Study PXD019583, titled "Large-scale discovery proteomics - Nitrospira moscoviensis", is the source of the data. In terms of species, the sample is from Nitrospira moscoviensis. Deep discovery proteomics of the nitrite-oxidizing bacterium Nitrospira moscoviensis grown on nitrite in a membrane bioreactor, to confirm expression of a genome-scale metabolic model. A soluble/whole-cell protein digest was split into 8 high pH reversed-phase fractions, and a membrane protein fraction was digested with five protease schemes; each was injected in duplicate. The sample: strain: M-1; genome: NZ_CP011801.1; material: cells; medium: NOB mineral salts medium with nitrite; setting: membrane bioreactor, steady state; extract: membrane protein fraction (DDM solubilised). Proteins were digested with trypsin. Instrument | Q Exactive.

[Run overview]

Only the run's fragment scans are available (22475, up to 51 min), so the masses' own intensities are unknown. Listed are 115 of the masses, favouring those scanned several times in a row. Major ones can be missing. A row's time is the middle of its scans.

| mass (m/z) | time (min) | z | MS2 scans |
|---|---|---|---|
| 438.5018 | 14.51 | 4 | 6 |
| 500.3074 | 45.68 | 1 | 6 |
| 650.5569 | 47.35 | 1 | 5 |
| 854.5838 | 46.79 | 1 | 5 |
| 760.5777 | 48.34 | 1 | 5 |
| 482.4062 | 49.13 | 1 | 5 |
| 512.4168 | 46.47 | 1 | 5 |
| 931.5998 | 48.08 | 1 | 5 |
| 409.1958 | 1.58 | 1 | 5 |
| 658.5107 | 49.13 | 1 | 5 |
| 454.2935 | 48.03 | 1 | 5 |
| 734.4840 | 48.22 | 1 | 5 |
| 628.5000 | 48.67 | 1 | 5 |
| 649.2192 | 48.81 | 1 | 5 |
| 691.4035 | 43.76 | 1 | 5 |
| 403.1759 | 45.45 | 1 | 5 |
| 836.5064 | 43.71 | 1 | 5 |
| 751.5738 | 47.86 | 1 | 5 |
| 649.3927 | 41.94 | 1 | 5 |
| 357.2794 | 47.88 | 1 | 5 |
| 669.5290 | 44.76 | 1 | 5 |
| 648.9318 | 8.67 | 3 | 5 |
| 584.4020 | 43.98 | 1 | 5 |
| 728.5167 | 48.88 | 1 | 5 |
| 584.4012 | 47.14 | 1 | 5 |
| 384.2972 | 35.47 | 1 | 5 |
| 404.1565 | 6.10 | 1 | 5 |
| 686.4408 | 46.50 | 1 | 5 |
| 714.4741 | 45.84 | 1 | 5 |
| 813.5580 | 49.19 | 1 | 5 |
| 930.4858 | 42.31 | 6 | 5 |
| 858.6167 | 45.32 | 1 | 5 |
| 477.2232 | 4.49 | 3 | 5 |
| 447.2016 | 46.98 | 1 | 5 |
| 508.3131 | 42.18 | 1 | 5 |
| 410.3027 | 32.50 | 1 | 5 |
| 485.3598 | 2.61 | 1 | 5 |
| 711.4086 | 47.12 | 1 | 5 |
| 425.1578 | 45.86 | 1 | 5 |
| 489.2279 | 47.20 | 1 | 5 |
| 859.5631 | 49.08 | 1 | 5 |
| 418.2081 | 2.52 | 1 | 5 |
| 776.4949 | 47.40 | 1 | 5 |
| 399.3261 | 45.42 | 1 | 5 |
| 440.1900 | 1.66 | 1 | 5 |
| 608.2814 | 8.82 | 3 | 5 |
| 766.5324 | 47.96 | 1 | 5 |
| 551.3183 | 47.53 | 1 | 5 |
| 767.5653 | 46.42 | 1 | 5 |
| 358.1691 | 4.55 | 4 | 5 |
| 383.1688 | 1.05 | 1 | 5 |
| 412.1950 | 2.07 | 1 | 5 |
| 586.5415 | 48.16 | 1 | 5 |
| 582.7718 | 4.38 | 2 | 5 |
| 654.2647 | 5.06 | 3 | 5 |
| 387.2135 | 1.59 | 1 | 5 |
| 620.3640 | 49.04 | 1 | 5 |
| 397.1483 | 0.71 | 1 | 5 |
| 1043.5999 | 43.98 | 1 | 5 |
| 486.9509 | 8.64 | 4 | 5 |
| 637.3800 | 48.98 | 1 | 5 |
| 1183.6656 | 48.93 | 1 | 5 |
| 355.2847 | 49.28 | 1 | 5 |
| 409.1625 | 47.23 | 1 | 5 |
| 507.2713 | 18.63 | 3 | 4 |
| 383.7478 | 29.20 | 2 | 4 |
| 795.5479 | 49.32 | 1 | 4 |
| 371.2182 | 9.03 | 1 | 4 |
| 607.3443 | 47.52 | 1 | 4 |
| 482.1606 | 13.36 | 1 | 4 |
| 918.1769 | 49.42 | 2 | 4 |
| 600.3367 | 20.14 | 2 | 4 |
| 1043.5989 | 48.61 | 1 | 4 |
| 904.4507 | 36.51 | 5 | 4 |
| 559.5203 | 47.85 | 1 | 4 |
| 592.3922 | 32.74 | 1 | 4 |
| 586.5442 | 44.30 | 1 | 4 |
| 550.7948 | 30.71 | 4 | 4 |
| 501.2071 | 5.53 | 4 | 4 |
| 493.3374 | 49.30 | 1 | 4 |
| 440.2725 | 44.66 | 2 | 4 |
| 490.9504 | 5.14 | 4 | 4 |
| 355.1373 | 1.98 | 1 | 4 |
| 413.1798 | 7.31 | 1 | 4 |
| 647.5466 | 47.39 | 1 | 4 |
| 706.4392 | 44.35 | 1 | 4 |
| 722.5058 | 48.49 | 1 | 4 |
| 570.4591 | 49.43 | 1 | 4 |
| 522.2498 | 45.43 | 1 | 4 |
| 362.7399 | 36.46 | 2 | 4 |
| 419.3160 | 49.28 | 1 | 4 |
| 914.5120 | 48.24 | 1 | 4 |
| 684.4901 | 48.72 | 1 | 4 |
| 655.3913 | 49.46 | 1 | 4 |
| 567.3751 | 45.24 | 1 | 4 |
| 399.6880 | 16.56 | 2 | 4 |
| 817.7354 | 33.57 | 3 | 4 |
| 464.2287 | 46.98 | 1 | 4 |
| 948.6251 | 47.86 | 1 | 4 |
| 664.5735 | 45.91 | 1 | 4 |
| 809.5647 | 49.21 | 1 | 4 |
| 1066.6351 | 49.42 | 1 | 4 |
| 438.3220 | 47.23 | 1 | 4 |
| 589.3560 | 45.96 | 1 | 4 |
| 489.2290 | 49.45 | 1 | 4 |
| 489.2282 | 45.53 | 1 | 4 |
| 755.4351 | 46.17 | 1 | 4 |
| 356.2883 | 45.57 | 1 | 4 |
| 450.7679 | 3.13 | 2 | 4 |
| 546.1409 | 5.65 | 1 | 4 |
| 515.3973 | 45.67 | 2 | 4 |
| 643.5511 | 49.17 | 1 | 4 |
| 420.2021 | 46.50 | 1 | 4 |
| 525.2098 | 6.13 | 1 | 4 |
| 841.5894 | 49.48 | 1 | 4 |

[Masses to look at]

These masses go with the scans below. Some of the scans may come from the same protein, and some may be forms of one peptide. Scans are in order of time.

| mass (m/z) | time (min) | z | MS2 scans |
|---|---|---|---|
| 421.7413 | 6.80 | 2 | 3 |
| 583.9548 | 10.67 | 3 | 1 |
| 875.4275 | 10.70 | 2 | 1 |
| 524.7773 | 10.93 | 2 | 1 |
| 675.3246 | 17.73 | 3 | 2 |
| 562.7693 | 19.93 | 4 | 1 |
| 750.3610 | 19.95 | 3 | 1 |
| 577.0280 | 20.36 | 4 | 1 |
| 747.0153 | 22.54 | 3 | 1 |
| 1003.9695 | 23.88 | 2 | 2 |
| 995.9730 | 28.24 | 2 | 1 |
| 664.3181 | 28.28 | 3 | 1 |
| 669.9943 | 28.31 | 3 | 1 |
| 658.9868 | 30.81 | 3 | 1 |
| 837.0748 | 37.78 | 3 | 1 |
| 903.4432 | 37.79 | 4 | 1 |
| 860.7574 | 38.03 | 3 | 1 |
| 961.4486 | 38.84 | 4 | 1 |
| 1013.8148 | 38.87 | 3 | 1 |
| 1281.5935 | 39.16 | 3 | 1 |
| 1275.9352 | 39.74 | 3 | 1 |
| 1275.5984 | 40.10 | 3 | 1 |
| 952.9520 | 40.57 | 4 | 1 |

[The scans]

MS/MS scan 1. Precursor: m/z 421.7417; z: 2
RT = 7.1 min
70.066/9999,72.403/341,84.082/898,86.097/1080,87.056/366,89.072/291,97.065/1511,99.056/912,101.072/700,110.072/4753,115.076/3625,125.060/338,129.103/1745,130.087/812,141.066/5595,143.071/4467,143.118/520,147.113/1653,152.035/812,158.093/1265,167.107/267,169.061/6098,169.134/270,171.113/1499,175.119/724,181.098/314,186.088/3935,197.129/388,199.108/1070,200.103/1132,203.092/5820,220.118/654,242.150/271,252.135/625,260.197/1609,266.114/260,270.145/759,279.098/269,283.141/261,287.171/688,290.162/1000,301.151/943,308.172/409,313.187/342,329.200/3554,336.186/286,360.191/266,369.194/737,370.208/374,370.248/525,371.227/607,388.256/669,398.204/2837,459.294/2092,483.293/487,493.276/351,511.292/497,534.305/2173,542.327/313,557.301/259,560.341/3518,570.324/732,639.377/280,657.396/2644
Assignment: ANPTAQLK
Probability correct: 99%
Ions assigned: 70.066 (P immonium), 169.061 (b2-NH3), 186.088 (b2), 329.200 (y6^2+), 560.341 (y5), 398.204 (PTAQ internal), 657.396 (y6), 459.294 (y4), 129.103 (y1-H2O), 147.113 (y1), 260.197 (y2), 171.113 (PT-CO internal), 158.093 (a2), 200.103 (AQ internal), 86.097 (L/I immonium), 199.108 (PT internal), 301.151 (TAQ internal), 84.082 (K-NH3 immonium), 130.087 (y1-NH3), 270.145 (PTA internal), 101.072 (Q immonium), 388.256 (y3), 252.135 (PTA-H2O internal), 371.227 (y3-NH3), 370.248 (y3-H2O), 511.292 (PTAQL internal), 87.056 (N immonium), 313.187 (AQL internal), 181.098 (PT-H2O internal), 542.327 (y5-H2O), 639.377 (y6-H2O), 242.150 (QL internal), 283.141 (b3), 266.114 (b3-NH3)

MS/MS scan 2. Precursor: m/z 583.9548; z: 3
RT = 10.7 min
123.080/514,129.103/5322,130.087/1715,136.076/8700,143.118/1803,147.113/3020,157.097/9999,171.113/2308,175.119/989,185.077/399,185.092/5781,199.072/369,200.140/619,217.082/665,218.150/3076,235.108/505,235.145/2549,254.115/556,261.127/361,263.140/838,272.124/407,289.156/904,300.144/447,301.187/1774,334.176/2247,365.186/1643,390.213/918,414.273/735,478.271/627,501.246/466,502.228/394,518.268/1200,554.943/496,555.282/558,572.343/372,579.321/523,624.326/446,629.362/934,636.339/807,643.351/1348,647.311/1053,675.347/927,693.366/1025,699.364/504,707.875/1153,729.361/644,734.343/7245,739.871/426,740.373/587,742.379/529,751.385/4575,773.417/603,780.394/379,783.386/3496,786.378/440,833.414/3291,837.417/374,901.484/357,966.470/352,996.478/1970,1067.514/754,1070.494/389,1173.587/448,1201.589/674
Assignment: SPSEERVGAGSGGTLM(ox)AK
Probability correct: 99%
Ions assigned: 157.097 (a2), 185.092 (b2), 129.103 (y1-H2O), 751.385 (y16-CH4SO^2+), 783.386 (y16^2+), 218.150 (y2), 147.113 (y1), 301.187 (y3-CH4SO), 130.087 (y1-NH3), 365.186 (y3), 643.351 (y14-CH4SO^2+), 693.366 (y7), 629.362 (y7-CH4SO), 675.347 (y14^2+), 636.339 (y6), 414.273 (y4-CH4SO), 478.271 (y4), 200.140 (y2-H2O), 773.417 (y9-CH4SO), 740.373 (y15^2+ isotope), 555.282 (y17^3+ isotope), 254.115 (b3-H2O), 579.321 (y5), 554.943 (y17^3+), 739.871 (y15^2+), 272.124 (b3), 502.228 (SEER internal), 780.394 (y8), 837.417 (y9), 572.343 (y6-CH4SO)

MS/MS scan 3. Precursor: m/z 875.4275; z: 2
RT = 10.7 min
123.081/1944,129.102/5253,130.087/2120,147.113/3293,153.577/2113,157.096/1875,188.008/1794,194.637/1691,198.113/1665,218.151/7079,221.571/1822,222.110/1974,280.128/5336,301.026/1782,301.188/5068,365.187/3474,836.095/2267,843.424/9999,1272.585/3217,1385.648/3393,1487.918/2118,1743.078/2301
Same neutral mass as scan 2, in a different charge state and at about the same time. Recurring here: scan 2's y1, y2 and y3.
Assignment: SPSEERVGAGSGGTLM(ox)AK
Probability correct: 60%
Other contenders: other - 40%
Ions assigned: 843.424 (parent-CH4SO^2+), 218.151 (y2), 129.102 (y1-H2O), 301.188 (y3-CH4SO), 365.187 (y3), 147.113 (y1), 1272.585 (b14), 130.087 (y1-NH3), 157.096 (a2)

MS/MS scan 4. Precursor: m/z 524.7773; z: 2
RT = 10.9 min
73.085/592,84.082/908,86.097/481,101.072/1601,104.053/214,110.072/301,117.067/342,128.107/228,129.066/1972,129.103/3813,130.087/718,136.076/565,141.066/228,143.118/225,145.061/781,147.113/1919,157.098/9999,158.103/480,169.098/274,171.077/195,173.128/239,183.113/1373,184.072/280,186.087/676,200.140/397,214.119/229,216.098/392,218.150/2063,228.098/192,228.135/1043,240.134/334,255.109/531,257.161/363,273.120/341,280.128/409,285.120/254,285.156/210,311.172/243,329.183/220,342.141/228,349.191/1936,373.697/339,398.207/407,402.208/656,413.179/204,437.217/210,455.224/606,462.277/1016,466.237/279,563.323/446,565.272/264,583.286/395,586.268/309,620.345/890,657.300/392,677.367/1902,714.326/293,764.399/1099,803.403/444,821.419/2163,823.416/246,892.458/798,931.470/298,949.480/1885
Assignment: VGAGSGGTLMAK
Probability correct: 99%
Ions assigned: 157.098 (b2), 129.103 (a2), 821.419 (y9), 218.150 (y2), 129.066 (GA internal), 349.191 (y3), 147.113 (y1), 677.367 (y7), 949.480 (y11), 101.072 (GA-CO internal), 764.399 (y8), 228.135 (b3), 462.277 (y4), 84.082 (K-NH3 immonium), 620.345 (y6), 892.458 (y10), 145.061 (GS internal), 130.087 (y1-NH3), 186.087 (GAG internal), 402.208 (y9-H2O^2+), 86.097 (L/I immonium), 158.103 (b2 isotope), 563.323 (y5), 803.403 (y9-H2O), 200.140 (a3), 216.098 (AGS internal), 257.161 (a4), 117.067 (GS-CO internal), 273.120 (GAGS internal), 373.697 (y8-H2O^2+), 931.470 (y11-H2O), 466.237 (y11-H2O^2+), 329.183 (GGTL internal), 104.053 (M immonium), 285.156 (b4)

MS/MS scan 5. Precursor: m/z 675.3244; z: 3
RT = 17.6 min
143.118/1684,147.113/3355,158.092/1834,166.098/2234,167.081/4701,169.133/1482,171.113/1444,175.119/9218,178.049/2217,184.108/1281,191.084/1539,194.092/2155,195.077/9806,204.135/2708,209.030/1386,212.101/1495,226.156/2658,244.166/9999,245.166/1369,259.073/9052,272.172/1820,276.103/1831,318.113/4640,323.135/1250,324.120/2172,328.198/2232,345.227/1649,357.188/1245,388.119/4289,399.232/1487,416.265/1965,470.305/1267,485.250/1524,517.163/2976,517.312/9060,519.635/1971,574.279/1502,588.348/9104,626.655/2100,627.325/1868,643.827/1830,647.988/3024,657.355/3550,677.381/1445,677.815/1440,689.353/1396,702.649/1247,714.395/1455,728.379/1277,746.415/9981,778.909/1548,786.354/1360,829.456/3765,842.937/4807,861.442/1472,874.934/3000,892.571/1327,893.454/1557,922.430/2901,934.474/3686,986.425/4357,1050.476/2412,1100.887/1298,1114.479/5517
Assignment: QM(ox)EEIRAEQM(ox)ASATAGLR
Probability correct: 99%
Ions assigned: 746.415 (y8), 175.119 (y1), 588.348 (y6), 517.312 (y5), 259.073 (b2-NH3), 1114.479 (b9-NH3), 842.937 (y16-CH4SO^2+), 986.425 (b8-NH3), 388.119 (b3-NH3), 829.456 (y9-CH4SO), 657.355 (y13-CH4SO^2+), 874.934 (y16^2+), 517.163 (b4-NH3), 328.198 (y3-NH3), 416.265 (y4), 158.092 (y1-NH3), 276.103 (b2), 143.118 (GL-CO internal), 345.227 (y3), 893.454 (y9), 485.250 (RAEQ internal), 399.232 (y4-NH3), 171.113 (GL internal), 689.353 (y13^2+), 786.354 (b6-NH3), 357.188 (RAE internal)

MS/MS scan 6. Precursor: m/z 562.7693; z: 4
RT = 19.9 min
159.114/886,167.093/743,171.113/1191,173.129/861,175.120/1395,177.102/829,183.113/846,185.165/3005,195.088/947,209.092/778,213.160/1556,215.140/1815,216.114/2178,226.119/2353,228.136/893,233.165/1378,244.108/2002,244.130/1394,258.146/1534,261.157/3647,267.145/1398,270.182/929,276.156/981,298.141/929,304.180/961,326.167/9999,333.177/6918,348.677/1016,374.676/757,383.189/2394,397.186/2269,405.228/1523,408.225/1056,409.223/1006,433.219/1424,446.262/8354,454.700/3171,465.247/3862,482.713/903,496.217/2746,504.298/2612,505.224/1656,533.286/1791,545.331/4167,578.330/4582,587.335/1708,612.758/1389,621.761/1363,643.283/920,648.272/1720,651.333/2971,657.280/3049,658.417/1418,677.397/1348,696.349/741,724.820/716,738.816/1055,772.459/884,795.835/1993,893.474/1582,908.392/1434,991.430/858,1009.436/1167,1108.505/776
Assignment: IEGHC(cam)DERGTSAYNLVLGEK
Probability correct: 90%
Ions assigned: 446.262 (y4), 333.177 (y3), 545.331 (y5), 657.280 (b12^2+), 795.835 (b14^2+), 215.140 (a2), 648.272 (b12-H2O^2+), 258.146 (y2-H2O), 658.417 (y6), 612.758 (b11-H2O^2+), 621.761 (b11^2+), 738.816 (b13^2+), 276.156 (y2), 270.182 (VLG internal), 772.459 (y7), 167.093 (y3^2+)

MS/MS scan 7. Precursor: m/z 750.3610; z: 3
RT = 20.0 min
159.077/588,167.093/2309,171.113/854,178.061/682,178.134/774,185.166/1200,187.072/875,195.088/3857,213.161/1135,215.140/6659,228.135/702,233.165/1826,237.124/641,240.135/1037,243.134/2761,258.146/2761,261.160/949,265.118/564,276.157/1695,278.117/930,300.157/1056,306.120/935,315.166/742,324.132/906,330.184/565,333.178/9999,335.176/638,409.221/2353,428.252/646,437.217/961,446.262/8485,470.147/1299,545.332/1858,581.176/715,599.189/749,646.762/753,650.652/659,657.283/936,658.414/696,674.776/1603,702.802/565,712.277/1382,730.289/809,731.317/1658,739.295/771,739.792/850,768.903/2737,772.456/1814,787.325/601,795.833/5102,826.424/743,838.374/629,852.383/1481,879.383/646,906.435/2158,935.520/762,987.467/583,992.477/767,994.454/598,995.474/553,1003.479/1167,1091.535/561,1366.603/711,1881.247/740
Assignment: IEGHC(cam)DERGTSAYNLVLGEK picked at isotope +1
Probability correct: 99%
Ions assigned: 333.178 (y3), 446.262 (y4), 215.140 (a2), 795.833 (b14^2+), 195.088 (GH internal), 243.134 (b2), 258.146 (y2-H2O), 768.903 (y14^2+), 409.221 (a4), 167.093 (y3^2+), 906.435 (y16^2+), 545.332 (y5), 772.456 (y7), 276.157 (y2), 852.383 (b15^2+), 712.277 (b6), 470.147 (GHC(cam)D internal), 185.166 (LV-CO internal), 1003.479 (y18^2+), 213.161 (LV internal), 300.157 (b3), 437.217 (b4), 657.283 (b12^2+), 306.120 (EGH-H2O internal), 278.117 (YN internal), 324.132 (EGH internal), 187.072 (EG internal), 171.113 (LG internal), 730.289 (b13-NH3^2+), 935.520 (y8), 826.424 (y15^2+), 315.166 (y3-H2O), 228.135 (NL internal), 658.414 (y6), 428.252 (y4-H2O), 787.325 (b14-NH3^2+), 159.077 (GT internal)

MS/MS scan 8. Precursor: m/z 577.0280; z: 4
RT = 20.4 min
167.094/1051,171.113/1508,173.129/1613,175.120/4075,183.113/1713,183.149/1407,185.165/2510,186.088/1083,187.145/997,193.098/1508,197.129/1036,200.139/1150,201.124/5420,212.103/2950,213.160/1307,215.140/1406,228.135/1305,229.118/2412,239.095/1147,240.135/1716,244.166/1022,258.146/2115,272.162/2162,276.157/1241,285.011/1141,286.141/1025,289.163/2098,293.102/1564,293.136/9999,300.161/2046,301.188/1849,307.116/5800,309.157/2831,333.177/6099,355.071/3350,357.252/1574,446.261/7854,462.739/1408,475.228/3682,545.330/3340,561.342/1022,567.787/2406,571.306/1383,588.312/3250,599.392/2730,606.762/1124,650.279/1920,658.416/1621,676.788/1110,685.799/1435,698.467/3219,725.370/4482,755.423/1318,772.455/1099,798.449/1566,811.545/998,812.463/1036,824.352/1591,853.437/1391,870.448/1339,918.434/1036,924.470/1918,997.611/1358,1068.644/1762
Relative to scan 6, this peptide measures about 57.03 Da heavier. Recurring here: scan 6's y2, y3, y3^2+, y4, y5, y6 and y7. Shifted by that mass, divided by the ion's charge: that scan's b11^2+ to 650.279, b12^2+ to 685.799, b14^2+ to 824.352.
Assignment: (cam)-IEGHC(cam)DERGTSAYNLVLGEK
Probability correct: 55%
Other contenders: IEGH(cam)C(cam)DERGTSAYNLVLGEK - 15%; IE(cam)GHC(cam)DERGTSAYNLVLGEK - 10%; IEGHC(cam)D(cam)ERGTSAYNLVLGEK - 5%; other - 15%
Ions assigned for the first candidate: 446.261 (y4), 333.177 (y3), 545.330 (y5), 272.162 (a2), 258.146 (y2-H2O), 300.161 (b2), 650.279 (b11^2+), 658.416 (y6), 824.352 (b14^2+), 171.113 (b1), 685.799 (b12^2+), 755.423 (y7-NH3), 276.157 (y2), 606.762 (b10^2+), 676.788 (b12-H2O^2+), 772.455 (y7), 167.094 (y3^2+)

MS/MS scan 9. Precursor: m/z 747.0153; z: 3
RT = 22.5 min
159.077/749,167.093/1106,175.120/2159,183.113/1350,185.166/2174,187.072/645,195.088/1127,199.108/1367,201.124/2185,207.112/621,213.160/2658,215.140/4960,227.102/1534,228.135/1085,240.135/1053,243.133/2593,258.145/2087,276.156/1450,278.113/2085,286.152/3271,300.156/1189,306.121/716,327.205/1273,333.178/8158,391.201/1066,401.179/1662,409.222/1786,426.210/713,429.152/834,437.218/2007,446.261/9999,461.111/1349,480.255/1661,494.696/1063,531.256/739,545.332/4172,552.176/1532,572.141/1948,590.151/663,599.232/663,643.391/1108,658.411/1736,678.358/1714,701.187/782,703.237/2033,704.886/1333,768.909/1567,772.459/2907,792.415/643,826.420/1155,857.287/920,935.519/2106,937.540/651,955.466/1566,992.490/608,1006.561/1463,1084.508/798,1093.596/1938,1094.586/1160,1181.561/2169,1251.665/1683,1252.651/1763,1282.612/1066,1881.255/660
Relative to scan 6, the neutral mass is about 9.02 Da lighter. Recurring here: scan 6's y2, y3, y3^2+, y4, y5, y6 and y7.
Assignment: IEGHC(triox)DERGTSAYNLVLGEK
Probability correct: 90%
Ions assigned: 446.261 (y4), 333.178 (y3), 215.140 (a2), 545.332 (y5), 286.152 (ER internal), 772.459 (y7), 213.160 (LV internal), 243.133 (b2), 185.166 (LV-CO internal), 935.519 (y8), 258.145 (y2-H2O), 278.113 (YN internal), 703.237 (b6), 437.218 (b4), 1093.596 (y10), 409.222 (a4), 658.411 (y6), 1251.665 (y12), 401.179 (DER internal), 768.909 (y14^2+), 552.176 (C(triox)DER internal), 1006.561 (y9), 276.156 (y2), 461.111 (GHC(triox)D internal), 327.205 (NLV internal), 300.156 (b3), 826.420 (y15^2+), 195.088 (GH internal), 167.093 (y3^2+), 228.135 (NL internal), 391.201 (YNL internal), 494.696 (b8^2+), 159.077 (GT internal), 187.072 (EG internal)

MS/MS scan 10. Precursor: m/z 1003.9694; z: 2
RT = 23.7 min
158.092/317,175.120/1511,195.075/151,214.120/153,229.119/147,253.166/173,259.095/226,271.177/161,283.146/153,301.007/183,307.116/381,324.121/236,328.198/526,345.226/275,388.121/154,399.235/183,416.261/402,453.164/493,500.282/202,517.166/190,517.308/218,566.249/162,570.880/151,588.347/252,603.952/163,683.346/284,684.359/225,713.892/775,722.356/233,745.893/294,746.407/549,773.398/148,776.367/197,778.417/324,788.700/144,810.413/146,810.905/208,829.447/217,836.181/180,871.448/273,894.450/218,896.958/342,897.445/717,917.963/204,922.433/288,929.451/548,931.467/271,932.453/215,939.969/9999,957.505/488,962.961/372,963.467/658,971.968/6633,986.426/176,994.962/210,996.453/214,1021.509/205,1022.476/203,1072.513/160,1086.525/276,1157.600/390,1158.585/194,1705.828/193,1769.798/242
Relative to scan 5, this peptide measures about 17.03 Da lighter. The peaks in common include that scan's y1, y3, y4, y5, y6 and y8.
Assignment: (pyro)-QM(ox)EEIRAEQM(ox)ASATAGLR
Probability correct: 99%
Ions assigned: 971.968 (parent-CH4SO^2+), 175.120 (y1), 713.892 (y14-CH4SO^2+), 746.407 (y8), 328.198 (y3-NH3), 453.164 (b4-CH4SO), 416.261 (y4), 778.417 (y15-CH4SO^2+), 158.092 (y1-NH3), 745.893 (y14^2+), 922.433 (b8-CH4SO), 345.226 (y3), 588.347 (y6), 324.121 (b3-CH4SO), 517.308 (y5), 994.962 (parent-H2O^2+), 1021.509 (y10), 500.282 (y5-NH3), 517.166 (b4), 399.235 (y4-NH3), 986.426 (b8), 566.249 (b5-CH4SO), 271.177 (y2-NH3), 388.121 (b3), 195.075 (b2-CH4SO), 810.413 (y15^2+)

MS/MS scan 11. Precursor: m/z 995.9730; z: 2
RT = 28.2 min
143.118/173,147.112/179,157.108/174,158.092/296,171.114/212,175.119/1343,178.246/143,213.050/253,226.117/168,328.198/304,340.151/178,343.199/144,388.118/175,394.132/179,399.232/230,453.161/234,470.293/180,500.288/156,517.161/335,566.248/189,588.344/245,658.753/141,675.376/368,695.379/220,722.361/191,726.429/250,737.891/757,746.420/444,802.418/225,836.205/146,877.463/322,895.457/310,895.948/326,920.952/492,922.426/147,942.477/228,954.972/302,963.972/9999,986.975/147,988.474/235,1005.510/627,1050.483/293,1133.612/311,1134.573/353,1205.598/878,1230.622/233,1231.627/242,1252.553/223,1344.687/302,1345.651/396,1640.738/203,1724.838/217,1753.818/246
Compared with scan 10, this peptide measures about 15.99 Da lighter. The peaks in common include that scan's b3, b4, y1, y6 and y8. Shifted by that mass, divided by the ion's charge: scan 10's y10 to 1005.510, y14^2+ to 737.891, y15^2+ to 802.418.
Assignment: (pyro)-QM(ox)EEIRAEQMASATAGLR
Probability correct: 99%
Ions assigned: 963.972 (parent-CH4SO^2+), 175.119 (y1), 1205.598 (y12), 737.891 (y14^2+), 1005.510 (y10), 746.420 (y8), 675.376 (y7), 1134.573 (y11), 517.161 (b4), 877.463 (y9), 328.198 (y3-NH3), 1344.687 (y13-NH3), 158.092 (y1-NH3), 1050.483 (b9-CH4SO), 588.344 (y6), 988.474 (y10-NH3), 453.161 (b4-CH4SO), 399.232 (y4-NH3), 802.418 (y15^2+), 566.248 (b5-CH4SO), 388.118 (b3), 157.108 (y1-H2O), 500.288 (y5-NH3), 922.426 (b8-CH4SO), 986.975 (parent-H2O^2+), 343.199 (TAGL internal)

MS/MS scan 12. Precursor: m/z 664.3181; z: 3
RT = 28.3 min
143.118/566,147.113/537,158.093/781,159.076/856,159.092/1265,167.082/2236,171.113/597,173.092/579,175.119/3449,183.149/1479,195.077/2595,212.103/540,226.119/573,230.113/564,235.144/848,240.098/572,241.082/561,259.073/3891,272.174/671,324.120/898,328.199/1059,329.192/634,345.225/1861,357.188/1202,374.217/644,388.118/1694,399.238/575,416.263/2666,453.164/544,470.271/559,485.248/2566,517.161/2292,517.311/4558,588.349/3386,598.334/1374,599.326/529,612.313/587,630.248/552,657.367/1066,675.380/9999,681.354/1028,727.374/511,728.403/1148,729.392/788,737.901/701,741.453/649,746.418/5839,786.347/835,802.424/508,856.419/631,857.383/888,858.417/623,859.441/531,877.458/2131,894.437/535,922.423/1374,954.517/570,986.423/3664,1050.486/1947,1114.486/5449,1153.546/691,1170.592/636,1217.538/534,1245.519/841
The same neutral mass as scan 11, in a different charge state and at about the same time. Shared peaks include scan 11's b4, y1, y6, y7, y8, y9, y14^2+ and y15^2+.
Assignment: (pyro)-QM(ox)EEIRAEQMASATAGLR
Probability correct: 99%
Ions assigned: 675.380 (y7), 746.418 (y8), 1114.486 (b9), 517.311 (y5), 259.073 (b2), 986.423 (b8), 175.119 (y1), 588.349 (y6), 416.263 (y4), 195.077 (b2-CH4SO), 485.248 (RAEQ internal), 517.161 (b4), 877.458 (y9), 1050.486 (b9-CH4SO), 345.225 (y3), 388.118 (b3), 922.423 (b8-CH4SO), 357.188 (RAE internal), 728.403 (y8-H2O), 657.367 (y7-H2O), 328.199 (y3-NH3), 681.354 (y13^2+), 324.120 (b3-CH4SO), 857.383 (b7), 159.076 (AS internal), 1245.519 (b10), 786.347 (b6), 729.392 (y8-NH3), 158.093 (y1-NH3), 737.901 (y14^2+), 329.192 (y7-H2O^2+), 858.417 (y16-NH3^2+), 171.113 (GL internal), 173.092 (AT internal), 399.238 (y4-NH3), 143.118 (GL-CO internal), 230.113 (ASA internal), 470.271 (EIRA internal), 630.248 (b5), 453.164 (b4-CH4SO), 212.103 (ASA-H2O internal), 1217.538 (a10), 859.441 (y9-H2O), 802.424 (y15^2+)

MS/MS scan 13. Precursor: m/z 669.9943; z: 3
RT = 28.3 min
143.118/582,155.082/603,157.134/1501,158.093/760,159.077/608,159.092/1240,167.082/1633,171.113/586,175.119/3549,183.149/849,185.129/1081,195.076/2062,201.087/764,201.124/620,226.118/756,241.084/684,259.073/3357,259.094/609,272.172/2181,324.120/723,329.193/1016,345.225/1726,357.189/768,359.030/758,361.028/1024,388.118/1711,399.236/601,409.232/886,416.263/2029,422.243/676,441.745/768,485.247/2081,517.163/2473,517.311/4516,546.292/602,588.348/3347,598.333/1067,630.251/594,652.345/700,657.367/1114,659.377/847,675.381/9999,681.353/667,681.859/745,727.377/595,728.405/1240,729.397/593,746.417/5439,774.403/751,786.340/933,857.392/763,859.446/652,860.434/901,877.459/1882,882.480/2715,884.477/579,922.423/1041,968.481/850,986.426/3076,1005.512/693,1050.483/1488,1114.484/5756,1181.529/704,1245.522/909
Against scan 5, this peptide measures about 15.99 Da lighter. Recurring here: scan 5's y1, y3, y4, y5, y6 and y8. Shifted by that mass, divided by the ion's charge: that scan's y9 to 877.459, y13^2+ to 681.353.
Assignment: QM(ox)EEIRAEQMASATAGLR
Probability correct: 99%
Ions assigned: 675.381 (y7), 1114.484 (b9-NH3), 746.417 (y8), 517.311 (y5), 175.119 (y1), 259.073 (b2-NH3), 588.348 (y6), 986.426 (b8-NH3), 517.163 (b4-NH3), 485.247 (RAEQ internal), 416.263 (y4), 877.459 (y9), 345.225 (y3), 388.118 (b3-NH3), 728.405 (y8-H2O), 657.367 (y7-H2O), 329.193 (y7-H2O^2+), 786.340 (b6-NH3), 1245.522 (b10-NH3), 860.434 (y9-NH3), 357.189 (RAE internal), 201.087 (AE internal), 857.392 (b7-NH3), 158.093 (y1-NH3), 681.859 (y13^2+ isotope), 1005.512 (y10), 241.084 (EE-H2O internal), 681.353 (y13^2+), 859.446 (y9-H2O), 259.094 (EE internal), 159.077 (AS internal), 399.236 (y4-NH3), 630.251 (b5-NH3), 729.397 (y8-NH3), 171.113 (GL internal), 143.118 (GL-CO internal)

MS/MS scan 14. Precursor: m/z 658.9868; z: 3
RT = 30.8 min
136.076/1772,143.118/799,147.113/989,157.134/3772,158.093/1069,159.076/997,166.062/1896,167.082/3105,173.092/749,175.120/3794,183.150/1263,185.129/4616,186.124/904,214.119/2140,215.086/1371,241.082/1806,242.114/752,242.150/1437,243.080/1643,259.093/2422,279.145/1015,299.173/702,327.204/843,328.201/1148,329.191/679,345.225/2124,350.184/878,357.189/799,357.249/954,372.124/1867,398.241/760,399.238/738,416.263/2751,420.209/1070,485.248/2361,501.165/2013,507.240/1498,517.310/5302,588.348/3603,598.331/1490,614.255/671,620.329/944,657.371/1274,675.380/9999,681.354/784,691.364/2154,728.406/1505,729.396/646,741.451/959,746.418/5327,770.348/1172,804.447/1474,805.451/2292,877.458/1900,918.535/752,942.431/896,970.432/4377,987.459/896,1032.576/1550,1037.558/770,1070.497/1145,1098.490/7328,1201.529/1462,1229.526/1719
Against scan 11, this peptide measures about 15.99 Da lighter. The peaks in common include scan 11's y1, y6, y7, y8 and y9. Moved by the same mass: that scan's b3 to 372.124, b4 to 501.165.
Assignment: (pyro)-QMEEIRAEQMASATAGLR
Probability correct: 99%
Ions assigned: 675.380 (y7), 1098.490 (b9), 746.418 (y8), 517.310 (y5), 970.432 (b8), 175.120 (y1), 588.348 (y6), 416.263 (y4), 259.093 (EE internal), 485.248 (RAEQ internal), 345.225 (y3), 501.165 (b4), 877.458 (y9), 372.124 (b3), 241.082 (EE-H2O internal), 1229.526 (b10), 243.080 (b2), 728.406 (y8-H2O), 1201.529 (a10), 242.150 (AGL internal), 215.086 (a2), 657.371 (y7-H2O), 770.348 (b6), 328.201 (y3-NH3), 1070.497 (a9), 158.093 (y1-NH3), 159.076 (AS internal), 942.431 (a8), 357.189 (RAE internal), 681.354 (y13^2+), 173.092 (AT internal), 399.238 (y4-NH3), 329.191 (y7-H2O^2+), 614.255 (b5), 729.396 (y8-NH3)
Further peaks fit a co-eluting peptide: ALVNLLALSGSEK, 2+, precursor 657.89. Ions: 147.113 (y1), 185.129 (b2), 398.241 (b4), 420.209 (y4), 507.240 (y5), 620.329 (y6), 691.364 (y7), 804.447 (y8)

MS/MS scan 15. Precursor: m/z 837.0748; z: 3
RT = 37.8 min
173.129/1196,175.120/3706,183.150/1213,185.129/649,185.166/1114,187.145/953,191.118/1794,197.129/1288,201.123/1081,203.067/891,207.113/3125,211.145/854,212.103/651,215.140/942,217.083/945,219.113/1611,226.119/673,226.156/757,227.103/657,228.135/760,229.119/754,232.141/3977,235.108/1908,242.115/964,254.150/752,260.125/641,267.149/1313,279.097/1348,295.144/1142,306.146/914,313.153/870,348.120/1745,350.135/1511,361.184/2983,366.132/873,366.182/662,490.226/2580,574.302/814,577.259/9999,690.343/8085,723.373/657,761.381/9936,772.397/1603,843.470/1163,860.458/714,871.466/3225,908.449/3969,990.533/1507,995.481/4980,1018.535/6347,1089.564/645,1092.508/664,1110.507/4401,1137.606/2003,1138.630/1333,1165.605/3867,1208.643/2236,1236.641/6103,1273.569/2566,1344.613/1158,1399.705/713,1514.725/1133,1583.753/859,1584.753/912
Assignment: SATAGLRDVFFAYDSFAISEEGR
Probability correct: 99%
Ions assigned: 577.259 (y5), 761.381 (y7), 690.343 (y6), 1018.535 (b10), 1236.641 (b12), 995.481 (y9), 1110.507 (y10), 232.141 (y2), 908.449 (y8), 1165.605 (b11), 175.120 (y1), 871.466 (b9), 207.113 (AY-CO internal), 361.184 (y3), 490.226 (y4), 1273.569 (y11), 1208.643 (a12), 1137.606 (a11), 235.108 (AY internal), 191.118 (FA-CO internal), 348.120 (YDS-H2O internal), 219.113 (FA internal), 772.397 (b8), 350.135 (AYD internal), 990.533 (a10), 279.097 (YD internal), 267.149 (FF-CO internal), 173.129 (IS-CO internal), 843.470 (a9), 1344.613 (y12), 295.144 (FF internal), 1514.725 (b14), 201.123 (IS internal), 242.115 (b3-H2O), 217.083 (SE internal), 306.146 (SFA internal), 1584.753 (b15-H2O isotope), 203.067 (DS internal), 366.132 (YDS internal), 313.153 (b4-H2O), 1583.753 (b15-H2O), 574.302 (b11-H2O^2+), 1399.705 (b13), 1092.508 (y10-H2O), 366.182 (FFA internal), 185.129 (AI internal), 260.125 (b3)

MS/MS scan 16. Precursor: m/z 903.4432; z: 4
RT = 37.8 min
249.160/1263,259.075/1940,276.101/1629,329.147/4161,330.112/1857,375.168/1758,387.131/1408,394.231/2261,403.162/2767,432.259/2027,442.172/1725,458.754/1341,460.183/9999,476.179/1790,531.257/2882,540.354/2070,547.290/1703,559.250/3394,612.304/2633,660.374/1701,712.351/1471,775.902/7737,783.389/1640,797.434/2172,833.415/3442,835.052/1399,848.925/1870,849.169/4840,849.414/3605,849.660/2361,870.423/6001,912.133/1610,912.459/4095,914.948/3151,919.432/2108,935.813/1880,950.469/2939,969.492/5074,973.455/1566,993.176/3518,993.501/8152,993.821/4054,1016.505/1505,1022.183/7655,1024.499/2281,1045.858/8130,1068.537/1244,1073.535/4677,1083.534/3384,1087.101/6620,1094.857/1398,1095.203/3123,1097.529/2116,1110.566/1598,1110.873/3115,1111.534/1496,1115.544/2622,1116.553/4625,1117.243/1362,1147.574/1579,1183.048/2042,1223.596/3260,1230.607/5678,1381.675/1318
Assignment: AEQM(ox)ASATAGLRDVFFAYDSFAISEEGRQALSR
Probability correct: 90%
Ions assigned: 1045.858 (y29^3+), 775.902 (y14^2+), 1022.183 (y28^3+), 969.492 (y26^3+), 329.147 (b3), 912.459 (y24^3+ isotope), 993.176 (y27^3+), 833.415 (y15^2+), 914.948 (y16^2+), 950.469 (y17^2+), 1115.544 (y10-NH3), 394.231 (y7^2+), 1097.529 (y19^2+), 935.813 (y25^3+), 476.179 (b4), 912.133 (y24^3+), 973.455 (b18^2+), 1094.857 (y30^3+), 458.754 (y8^2+)
Further peaks fit a co-eluting peptide: QGSFGVFNVSASYDVTK, 2+, precursor 903.44. Ions: 712.351 (y6), 783.389 (y7), 870.423 (y8), 1083.534 (y10), 1230.607 (y11)

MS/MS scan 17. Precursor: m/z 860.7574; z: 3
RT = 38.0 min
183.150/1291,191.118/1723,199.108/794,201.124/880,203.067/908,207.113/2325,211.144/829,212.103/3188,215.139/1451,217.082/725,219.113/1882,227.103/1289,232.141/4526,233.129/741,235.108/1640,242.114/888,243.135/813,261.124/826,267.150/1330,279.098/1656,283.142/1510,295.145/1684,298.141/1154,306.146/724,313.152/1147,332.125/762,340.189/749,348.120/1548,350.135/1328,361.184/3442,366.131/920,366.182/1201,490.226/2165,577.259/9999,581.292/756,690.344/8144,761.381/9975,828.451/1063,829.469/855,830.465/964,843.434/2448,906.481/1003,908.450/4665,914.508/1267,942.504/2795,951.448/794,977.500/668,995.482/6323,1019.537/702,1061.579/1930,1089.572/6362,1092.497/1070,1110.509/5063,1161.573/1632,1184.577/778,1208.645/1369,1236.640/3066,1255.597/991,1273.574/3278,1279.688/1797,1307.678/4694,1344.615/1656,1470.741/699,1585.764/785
Against scan 15, the neutral mass is about 71.05 Da heavier. Recurring here: scan 15's y5, y6, y7, y8, y9, y10, y11 and y12. Shifted by that mass: scan 15's b8 to 843.434 (b9 here), b9 to 942.504 (b10 here), b10 to 1089.572 (b11 here), b11 to 1236.640 (b12 here), b12 to 1307.678 (b13 here).
Assignment: ASATAGLRDVFFAYDSFAISEEGR
Probability correct: 99%
Ions assigned: 577.259 (y5), 761.381 (y7), 690.344 (y6), 1089.572 (b11), 995.482 (y9), 1110.509 (y10), 1307.678 (b13), 908.450 (y8), 232.141 (y2), 361.184 (y3), 1273.574 (y11), 212.103 (b3-H2O), 1236.640 (b12), 942.504 (b10), 843.434 (b9), 207.113 (AY-CO internal), 490.226 (y4), 1061.579 (a11), 219.113 (FA internal), 1279.688 (a13), 191.118 (FA-CO internal), 295.145 (FF internal), 279.098 (YD internal), 1344.615 (y12), 235.108 (AY internal), 348.120 (YDS-H2O internal), 1208.645 (a12), 267.150 (FF-CO internal), 350.135 (AYD internal), 914.508 (a10), 366.182 (FFA internal), 313.152 (b4-H2O), 1092.497 (y10-H2O), 366.131 (YDS internal), 203.067 (DS internal), 201.124 (IS internal), 1585.764 (b15), 217.082 (SE internal), 306.146 (SFA internal), 1470.741 (b14)

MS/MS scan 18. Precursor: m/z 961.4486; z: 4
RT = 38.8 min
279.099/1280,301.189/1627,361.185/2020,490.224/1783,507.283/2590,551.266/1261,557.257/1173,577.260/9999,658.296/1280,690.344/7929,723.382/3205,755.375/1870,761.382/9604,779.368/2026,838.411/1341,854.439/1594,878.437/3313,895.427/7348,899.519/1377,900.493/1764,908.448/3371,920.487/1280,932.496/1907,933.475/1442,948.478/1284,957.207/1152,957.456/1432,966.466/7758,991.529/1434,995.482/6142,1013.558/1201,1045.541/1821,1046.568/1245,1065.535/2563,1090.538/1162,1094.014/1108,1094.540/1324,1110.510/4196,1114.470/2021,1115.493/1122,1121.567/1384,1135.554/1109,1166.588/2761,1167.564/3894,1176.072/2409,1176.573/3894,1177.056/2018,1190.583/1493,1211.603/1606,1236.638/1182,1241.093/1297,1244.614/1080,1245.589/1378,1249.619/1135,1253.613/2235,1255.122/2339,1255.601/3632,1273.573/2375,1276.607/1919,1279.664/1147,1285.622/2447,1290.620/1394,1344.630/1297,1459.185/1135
Assignment: QM(ox)EEIRAEQ(deam)MASATAGLRDVFFAYDSFAISEEGR
Probability correct: 10%
Other contenders: QM(ox)EEIR(cit)AEQMASATAGLRDVFFAYDSFAISEEGR - 10%; QMEEIR(cit)AEQM(ox)ASATAGLRDVFFAYDSFAISEEGR - 5%; Q(deam)M(ox)EEIRAEQMASATAGLRDVFFAYDSFAISEEGR - 5%; other - 70%
Ions assigned for the first candidate: 577.260 (y5), 761.382 (y7), 690.344 (y6), 995.482 (y9), 1110.510 (y10), 1167.564 (b21-H2O^2+), 1176.573 (b21^2+), 908.448 (y8), 1285.622 (b23^2+), 1176.072 (y21^2+), 1273.573 (y11), 1255.122 (y23^2+), 1114.470 (b9-H2O), 361.185 (y3), 1276.607 (b23-H2O^2+), 490.224 (y4), 1211.603 (y22^2+), 957.456 (parent-NH3^4+ isotope), 1290.620 (y24^2+), 1241.093 (b22-H2O^2+), 1344.630 (y12), 279.099 (YD internal), 957.207 (parent-NH3^4+), 1459.185 (b26-H2O^2+), 1094.014 (b20-H2O^2+)

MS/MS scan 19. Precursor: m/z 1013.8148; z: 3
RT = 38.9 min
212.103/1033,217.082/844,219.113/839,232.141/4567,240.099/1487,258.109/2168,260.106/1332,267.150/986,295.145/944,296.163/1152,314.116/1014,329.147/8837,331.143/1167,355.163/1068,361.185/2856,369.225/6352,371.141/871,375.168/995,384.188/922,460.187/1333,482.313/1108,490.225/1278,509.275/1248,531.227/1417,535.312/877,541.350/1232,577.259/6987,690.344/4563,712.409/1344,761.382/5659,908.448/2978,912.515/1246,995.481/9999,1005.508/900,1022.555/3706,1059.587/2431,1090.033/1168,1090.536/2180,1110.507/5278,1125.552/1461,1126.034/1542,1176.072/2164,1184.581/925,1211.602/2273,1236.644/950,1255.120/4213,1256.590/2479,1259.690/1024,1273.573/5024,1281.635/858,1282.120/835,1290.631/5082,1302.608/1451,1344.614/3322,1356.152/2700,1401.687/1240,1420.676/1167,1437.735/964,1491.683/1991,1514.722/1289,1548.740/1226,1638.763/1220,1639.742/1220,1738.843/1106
Compared with scan 17, the neutral mass is about 459.17 Da heavier. The peaks in common include that scan's y5, y6, y7, y8, y9, y10, y11 and y12. Moved by the same mass: scan 17's b9 to 1302.608 (b13 here), b10 to 1401.687 (b14 here), b11 to 1548.740 (b15 here).
Assignment: AEQMASATAGLRDVFFAYDSFAISEEGR
Probability correct: 99%
Ions assigned: 995.481 (y9), 329.147 (b3), 577.259 (y5), 761.382 (y7), 1110.507 (y10), 1290.631 (y24^2+), 1273.573 (y11), 232.141 (y2), 690.344 (y6), 1255.120 (y23^2+), 1344.614 (y12), 908.448 (y8), 361.185 (y3), 1356.152 (y25^2+), 1211.602 (y22^2+), 1090.536 (y19^2+ isotope), 258.109 (EQ internal), 1176.072 (y21^2+), 1491.683 (y13), 240.099 (EQ-H2O internal), 1125.552 (y20^2+), 1302.608 (b13), 531.227 (b5), 460.187 (b4), 260.106 (QM internal), 490.225 (y4), 1401.687 (b14), 1548.740 (b15), 1638.763 (y14), 1090.033 (y19^2+), 331.143 (QMA internal), 267.150 (FF-CO internal), 295.145 (FF internal), 1281.635 (y24-H2O^2+), 217.082 (SE internal), 219.113 (FA internal), 1282.120 (y24-NH3^2+)

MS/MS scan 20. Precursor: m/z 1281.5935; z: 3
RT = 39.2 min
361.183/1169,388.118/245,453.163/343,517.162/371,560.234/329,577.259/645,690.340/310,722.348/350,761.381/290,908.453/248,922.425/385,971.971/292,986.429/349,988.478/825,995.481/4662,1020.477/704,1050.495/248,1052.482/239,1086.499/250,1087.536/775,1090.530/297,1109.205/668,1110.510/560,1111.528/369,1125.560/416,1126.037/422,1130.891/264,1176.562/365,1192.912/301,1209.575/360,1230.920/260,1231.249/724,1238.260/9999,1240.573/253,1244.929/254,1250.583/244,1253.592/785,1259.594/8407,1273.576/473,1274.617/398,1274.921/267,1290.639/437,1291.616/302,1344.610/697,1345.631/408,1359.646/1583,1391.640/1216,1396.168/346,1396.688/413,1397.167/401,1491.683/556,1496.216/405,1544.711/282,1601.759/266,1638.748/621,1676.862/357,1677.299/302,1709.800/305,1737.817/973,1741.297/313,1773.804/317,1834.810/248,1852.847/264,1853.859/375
Against scan 19, the neutral mass is about 803.34 Da heavier. Recurring here: that scan's y6, y7, y8, y9, y10, y11, y12 and y14.
Assignment: QM(ox)EEIRAEQMASATAGLR(cit)DVFFAYDSFAISEEGR
Probability correct: 75%
Other contenders: QMEEIRAEQ(deam)M(ox)ASATAGLRDVFFAYDSFAISEEGR - 5%; other - 20%
Ions assigned for the first candidate: 995.481 (y9), 361.183 (y3), 1737.817 (y15), 1344.610 (y12), 577.259 (y5), 1638.748 (y14), 1110.510 (y10), 1273.576 (y11), 1126.037 (y20^2+), 1853.859 (y16 isotope), 517.162 (b4-NH3), 1176.562 (b21^2+), 986.429 (b8-NH3), 560.234 (y5-NH3), 690.340 (y6), 1677.299 (b30^2+), 1090.530 (y19^2+), 761.381 (y7), 1852.847 (y16), 908.453 (y8), 388.118 (b3-NH3)

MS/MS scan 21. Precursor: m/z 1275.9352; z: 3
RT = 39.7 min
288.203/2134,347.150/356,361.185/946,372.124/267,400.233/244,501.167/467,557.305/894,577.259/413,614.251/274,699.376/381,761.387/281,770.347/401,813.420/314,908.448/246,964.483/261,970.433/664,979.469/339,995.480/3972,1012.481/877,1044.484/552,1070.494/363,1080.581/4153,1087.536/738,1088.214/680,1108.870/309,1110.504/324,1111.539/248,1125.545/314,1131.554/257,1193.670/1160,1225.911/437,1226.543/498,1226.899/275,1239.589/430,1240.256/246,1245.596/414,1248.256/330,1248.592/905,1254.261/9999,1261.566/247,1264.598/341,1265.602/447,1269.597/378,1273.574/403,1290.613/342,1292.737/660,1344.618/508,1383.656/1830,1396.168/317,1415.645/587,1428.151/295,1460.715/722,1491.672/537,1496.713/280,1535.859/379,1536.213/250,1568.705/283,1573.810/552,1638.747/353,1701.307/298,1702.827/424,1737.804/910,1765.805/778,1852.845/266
Relative to scan 19, the neutral mass is about 786.36 Da heavier. Recurring here: scan 19's y9, y10, y11, y12, y13, y14, y20^2+ and y24^2+.
Assignment: QMEEIRAEQMASATAGLRDVFFAYDSFAISEEGR
Probability correct: 90%
Ions assigned: 995.480 (y9), 361.185 (y3), 1737.804 (y15), 970.433 (b8-NH3), 1491.672 (y13), 1344.618 (y12), 501.167 (b4-NH3), 577.259 (y5), 1273.574 (y11), 770.347 (b6-NH3), 1638.747 (y14), 1290.613 (y24^2+), 1110.504 (y10), 1125.545 (y20^2+), 1568.705 (b28^2+), 761.387 (y7), 614.251 (b5-NH3), 372.124 (b3-NH3), 1852.845 (y16), 908.448 (y8)

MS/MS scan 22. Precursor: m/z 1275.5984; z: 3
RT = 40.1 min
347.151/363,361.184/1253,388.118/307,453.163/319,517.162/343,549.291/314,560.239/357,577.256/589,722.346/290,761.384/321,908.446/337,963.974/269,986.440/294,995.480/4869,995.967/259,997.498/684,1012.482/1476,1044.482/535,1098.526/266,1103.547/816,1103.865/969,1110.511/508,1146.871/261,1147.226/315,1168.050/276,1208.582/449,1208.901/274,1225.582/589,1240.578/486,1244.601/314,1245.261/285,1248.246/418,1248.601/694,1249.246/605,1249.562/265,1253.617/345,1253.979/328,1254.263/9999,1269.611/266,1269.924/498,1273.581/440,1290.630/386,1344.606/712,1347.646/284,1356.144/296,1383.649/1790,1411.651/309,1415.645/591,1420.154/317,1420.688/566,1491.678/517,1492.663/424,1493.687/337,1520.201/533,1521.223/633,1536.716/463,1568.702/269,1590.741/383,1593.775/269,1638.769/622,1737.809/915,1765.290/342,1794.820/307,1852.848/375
Relative to scan 10, the neutral mass is about 1817.85 Da heavier. Shared peaks include that scan's b3, b4 and b8.
Assignment: (pyro)-QM(ox)EEIRAEQMASATAGLRDVFFAYDSFAISEEGR
Probability correct: 99%
Ions assigned: 1254.263 (parent-CH4SO^3+), 995.480 (y9), 361.184 (y3), 1737.809 (y15), 1344.606 (y12), 1638.769 (y14), 1415.645 (b25^2+), 577.256 (y5), 1044.482 (b19^2+), 1520.201 (y28^2+), 1491.678 (y13), 1110.511 (y10), 1269.924 (parent-NH3^3+), 1273.581 (y11), 1290.630 (y24^2+), 1852.848 (y16), 560.239 (y5-NH3), 517.162 (b4), 908.446 (y8), 761.384 (y7), 453.163 (b4-CH4SO), 1420.154 (y26^2+), 1411.651 (y26-NH3^2+), 388.118 (b3), 1356.144 (y25^2+), 986.440 (b8), 722.346 (b6-CH4SO), 1347.646 (y25-NH3^2+), 1269.611 (parent-H2O^3+), 995.967 (y17-H2O^2+)

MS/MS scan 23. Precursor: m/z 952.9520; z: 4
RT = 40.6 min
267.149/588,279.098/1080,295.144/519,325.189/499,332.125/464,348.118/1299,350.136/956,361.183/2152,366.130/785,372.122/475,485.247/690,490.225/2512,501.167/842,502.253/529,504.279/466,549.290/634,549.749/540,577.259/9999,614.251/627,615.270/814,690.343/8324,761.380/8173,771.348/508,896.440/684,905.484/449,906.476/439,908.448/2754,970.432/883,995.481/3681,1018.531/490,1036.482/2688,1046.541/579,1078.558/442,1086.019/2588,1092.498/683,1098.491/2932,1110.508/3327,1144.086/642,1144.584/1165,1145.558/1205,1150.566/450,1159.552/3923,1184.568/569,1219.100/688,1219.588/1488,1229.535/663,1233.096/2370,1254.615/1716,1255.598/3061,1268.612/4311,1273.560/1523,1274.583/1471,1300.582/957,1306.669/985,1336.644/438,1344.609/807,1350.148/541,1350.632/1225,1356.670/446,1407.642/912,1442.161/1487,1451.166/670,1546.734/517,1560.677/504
Compared with scan 22, this peptide measures about 15.99 Da lighter. The peaks in common include scan 22's y3, y5, y7, y8, y9, y10 and y12. Moved by the same mass, divided by the ion's charge: that scan's b3 to 372.122, b4 to 501.167, b8 to 970.432, b19^2+ to 1036.482, b25^2+ to 1407.642.
Assignment: (pyro)-QMEEIRAEQMASATAGLRDVFFAYDSFAISEEGR
Probability correct: 99%
Ions assigned: 577.259 (y5), 690.343 (y6), 761.380 (y7), 1268.612 (b23^2+), 1159.552 (b21^2+), 995.481 (y9), 1110.508 (y10), 1098.491 (b9), 908.448 (y8), 1036.482 (b19^2+), 1086.019 (b20^2+), 490.225 (y4), 1233.096 (b22^2+), 361.183 (y3), 1442.161 (b26-H2O^2+), 348.118 (YDS-H2O internal), 279.098 (YD internal), 350.136 (AYD internal), 1407.642 (b25^2+), 970.432 (b8), 501.167 (b4), 615.270 (b10^2+), 1344.609 (y12), 366.130 (YDS internal), 485.247 (RAEQ internal), 1092.498 (y10-H2O), 1451.166 (b26^2+), 1229.535 (b10), 614.251 (b5), 267.149 (FF-CO internal), 1350.148 (b24^2+), 549.749 (b9^2+), 295.144 (FF internal), 771.348 (b14-H2O^2+), 372.122 (b3)

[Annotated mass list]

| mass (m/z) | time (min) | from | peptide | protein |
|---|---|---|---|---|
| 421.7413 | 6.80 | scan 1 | ANPTAQLK | pal |
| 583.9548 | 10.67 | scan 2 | SPSEERVGAGSGGTLM(ox)AK | pal |
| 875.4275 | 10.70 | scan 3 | SPSEERVGAGSGGTLM(ox)AK (uncertain) | pal, if the peptide is right |
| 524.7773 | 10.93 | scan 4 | VGAGSGGTLMAK | pal |
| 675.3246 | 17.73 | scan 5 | QM(ox)EEIRAEQM(ox)ASATAGLR | pal |
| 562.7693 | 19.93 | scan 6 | IEGHC(cam)DERGTSAYNLVLGEK | pal |
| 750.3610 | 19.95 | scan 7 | IEGHC(cam)DERGTSAYNLVLGEK picked at isotope +1 | pal |
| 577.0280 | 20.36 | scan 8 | (cam)-IEGHC(cam)DERGTSAYNLVLGEK (uncertain) | pal, if the peptide is right |
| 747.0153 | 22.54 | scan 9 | IEGHC(triox)DERGTSAYNLVLGEK | pal |
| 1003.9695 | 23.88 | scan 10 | (pyro)-QM(ox)EEIRAEQM(ox)ASATAGLR | pal |
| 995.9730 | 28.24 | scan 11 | (pyro)-QM(ox)EEIRAEQMASATAGLR | pal |
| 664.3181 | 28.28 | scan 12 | (pyro)-QM(ox)EEIRAEQMASATAGLR | pal |
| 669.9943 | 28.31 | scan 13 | QM(ox)EEIRAEQMASATAGLR | pal |
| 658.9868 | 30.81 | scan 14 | (pyro)-QMEEIRAEQMASATAGLR | pal |
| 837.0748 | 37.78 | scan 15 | SATAGLRDVFFAYDSFAISEEGR | pal |
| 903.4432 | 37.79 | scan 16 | AEQM(ox)ASATAGLRDVFFAYDSFAISEEGRQALSR | pal |
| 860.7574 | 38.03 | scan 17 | ASATAGLRDVFFAYDSFAISEEGR | pal |
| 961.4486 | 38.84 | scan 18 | QM(ox)EEIRAEQ(deam)MASATAGLRDVFFAYDSFAISEEGR (only a guess) | pal, if the peptide is right |
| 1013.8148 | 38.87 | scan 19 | AEQMASATAGLRDVFFAYDSFAISEEGR | pal |
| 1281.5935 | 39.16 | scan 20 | QM(ox)EEIRAEQMASATAGLR(cit)DVFFAYDSFAISEEGR (uncertain) | pal, if the peptide is right |
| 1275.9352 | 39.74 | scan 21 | QMEEIRAEQMASATAGLRDVFFAYDSFAISEEGR | pal |
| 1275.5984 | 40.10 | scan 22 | (pyro)-QM(ox)EEIRAEQMASATAGLRDVFFAYDSFAISEEGR | pal |
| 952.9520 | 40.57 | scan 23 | (pyro)-QMEEIRAEQMASATAGLRDVFFAYDSFAISEEGR | pal |

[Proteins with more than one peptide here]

- Scans 1, 2, 4, 5, 6, 7, 9, 10, 11, 12, 13, 14, 15, 16, 17, 19, 21, 22 and 23: 10 peptides of Peptidoglycan-associated protein (pal, A0A0K2GHI3). These scans cover residues 95-112, 121-159 and 166-193 of its 246 residues. Scans 3, 8, 18 and 20 may belong here too.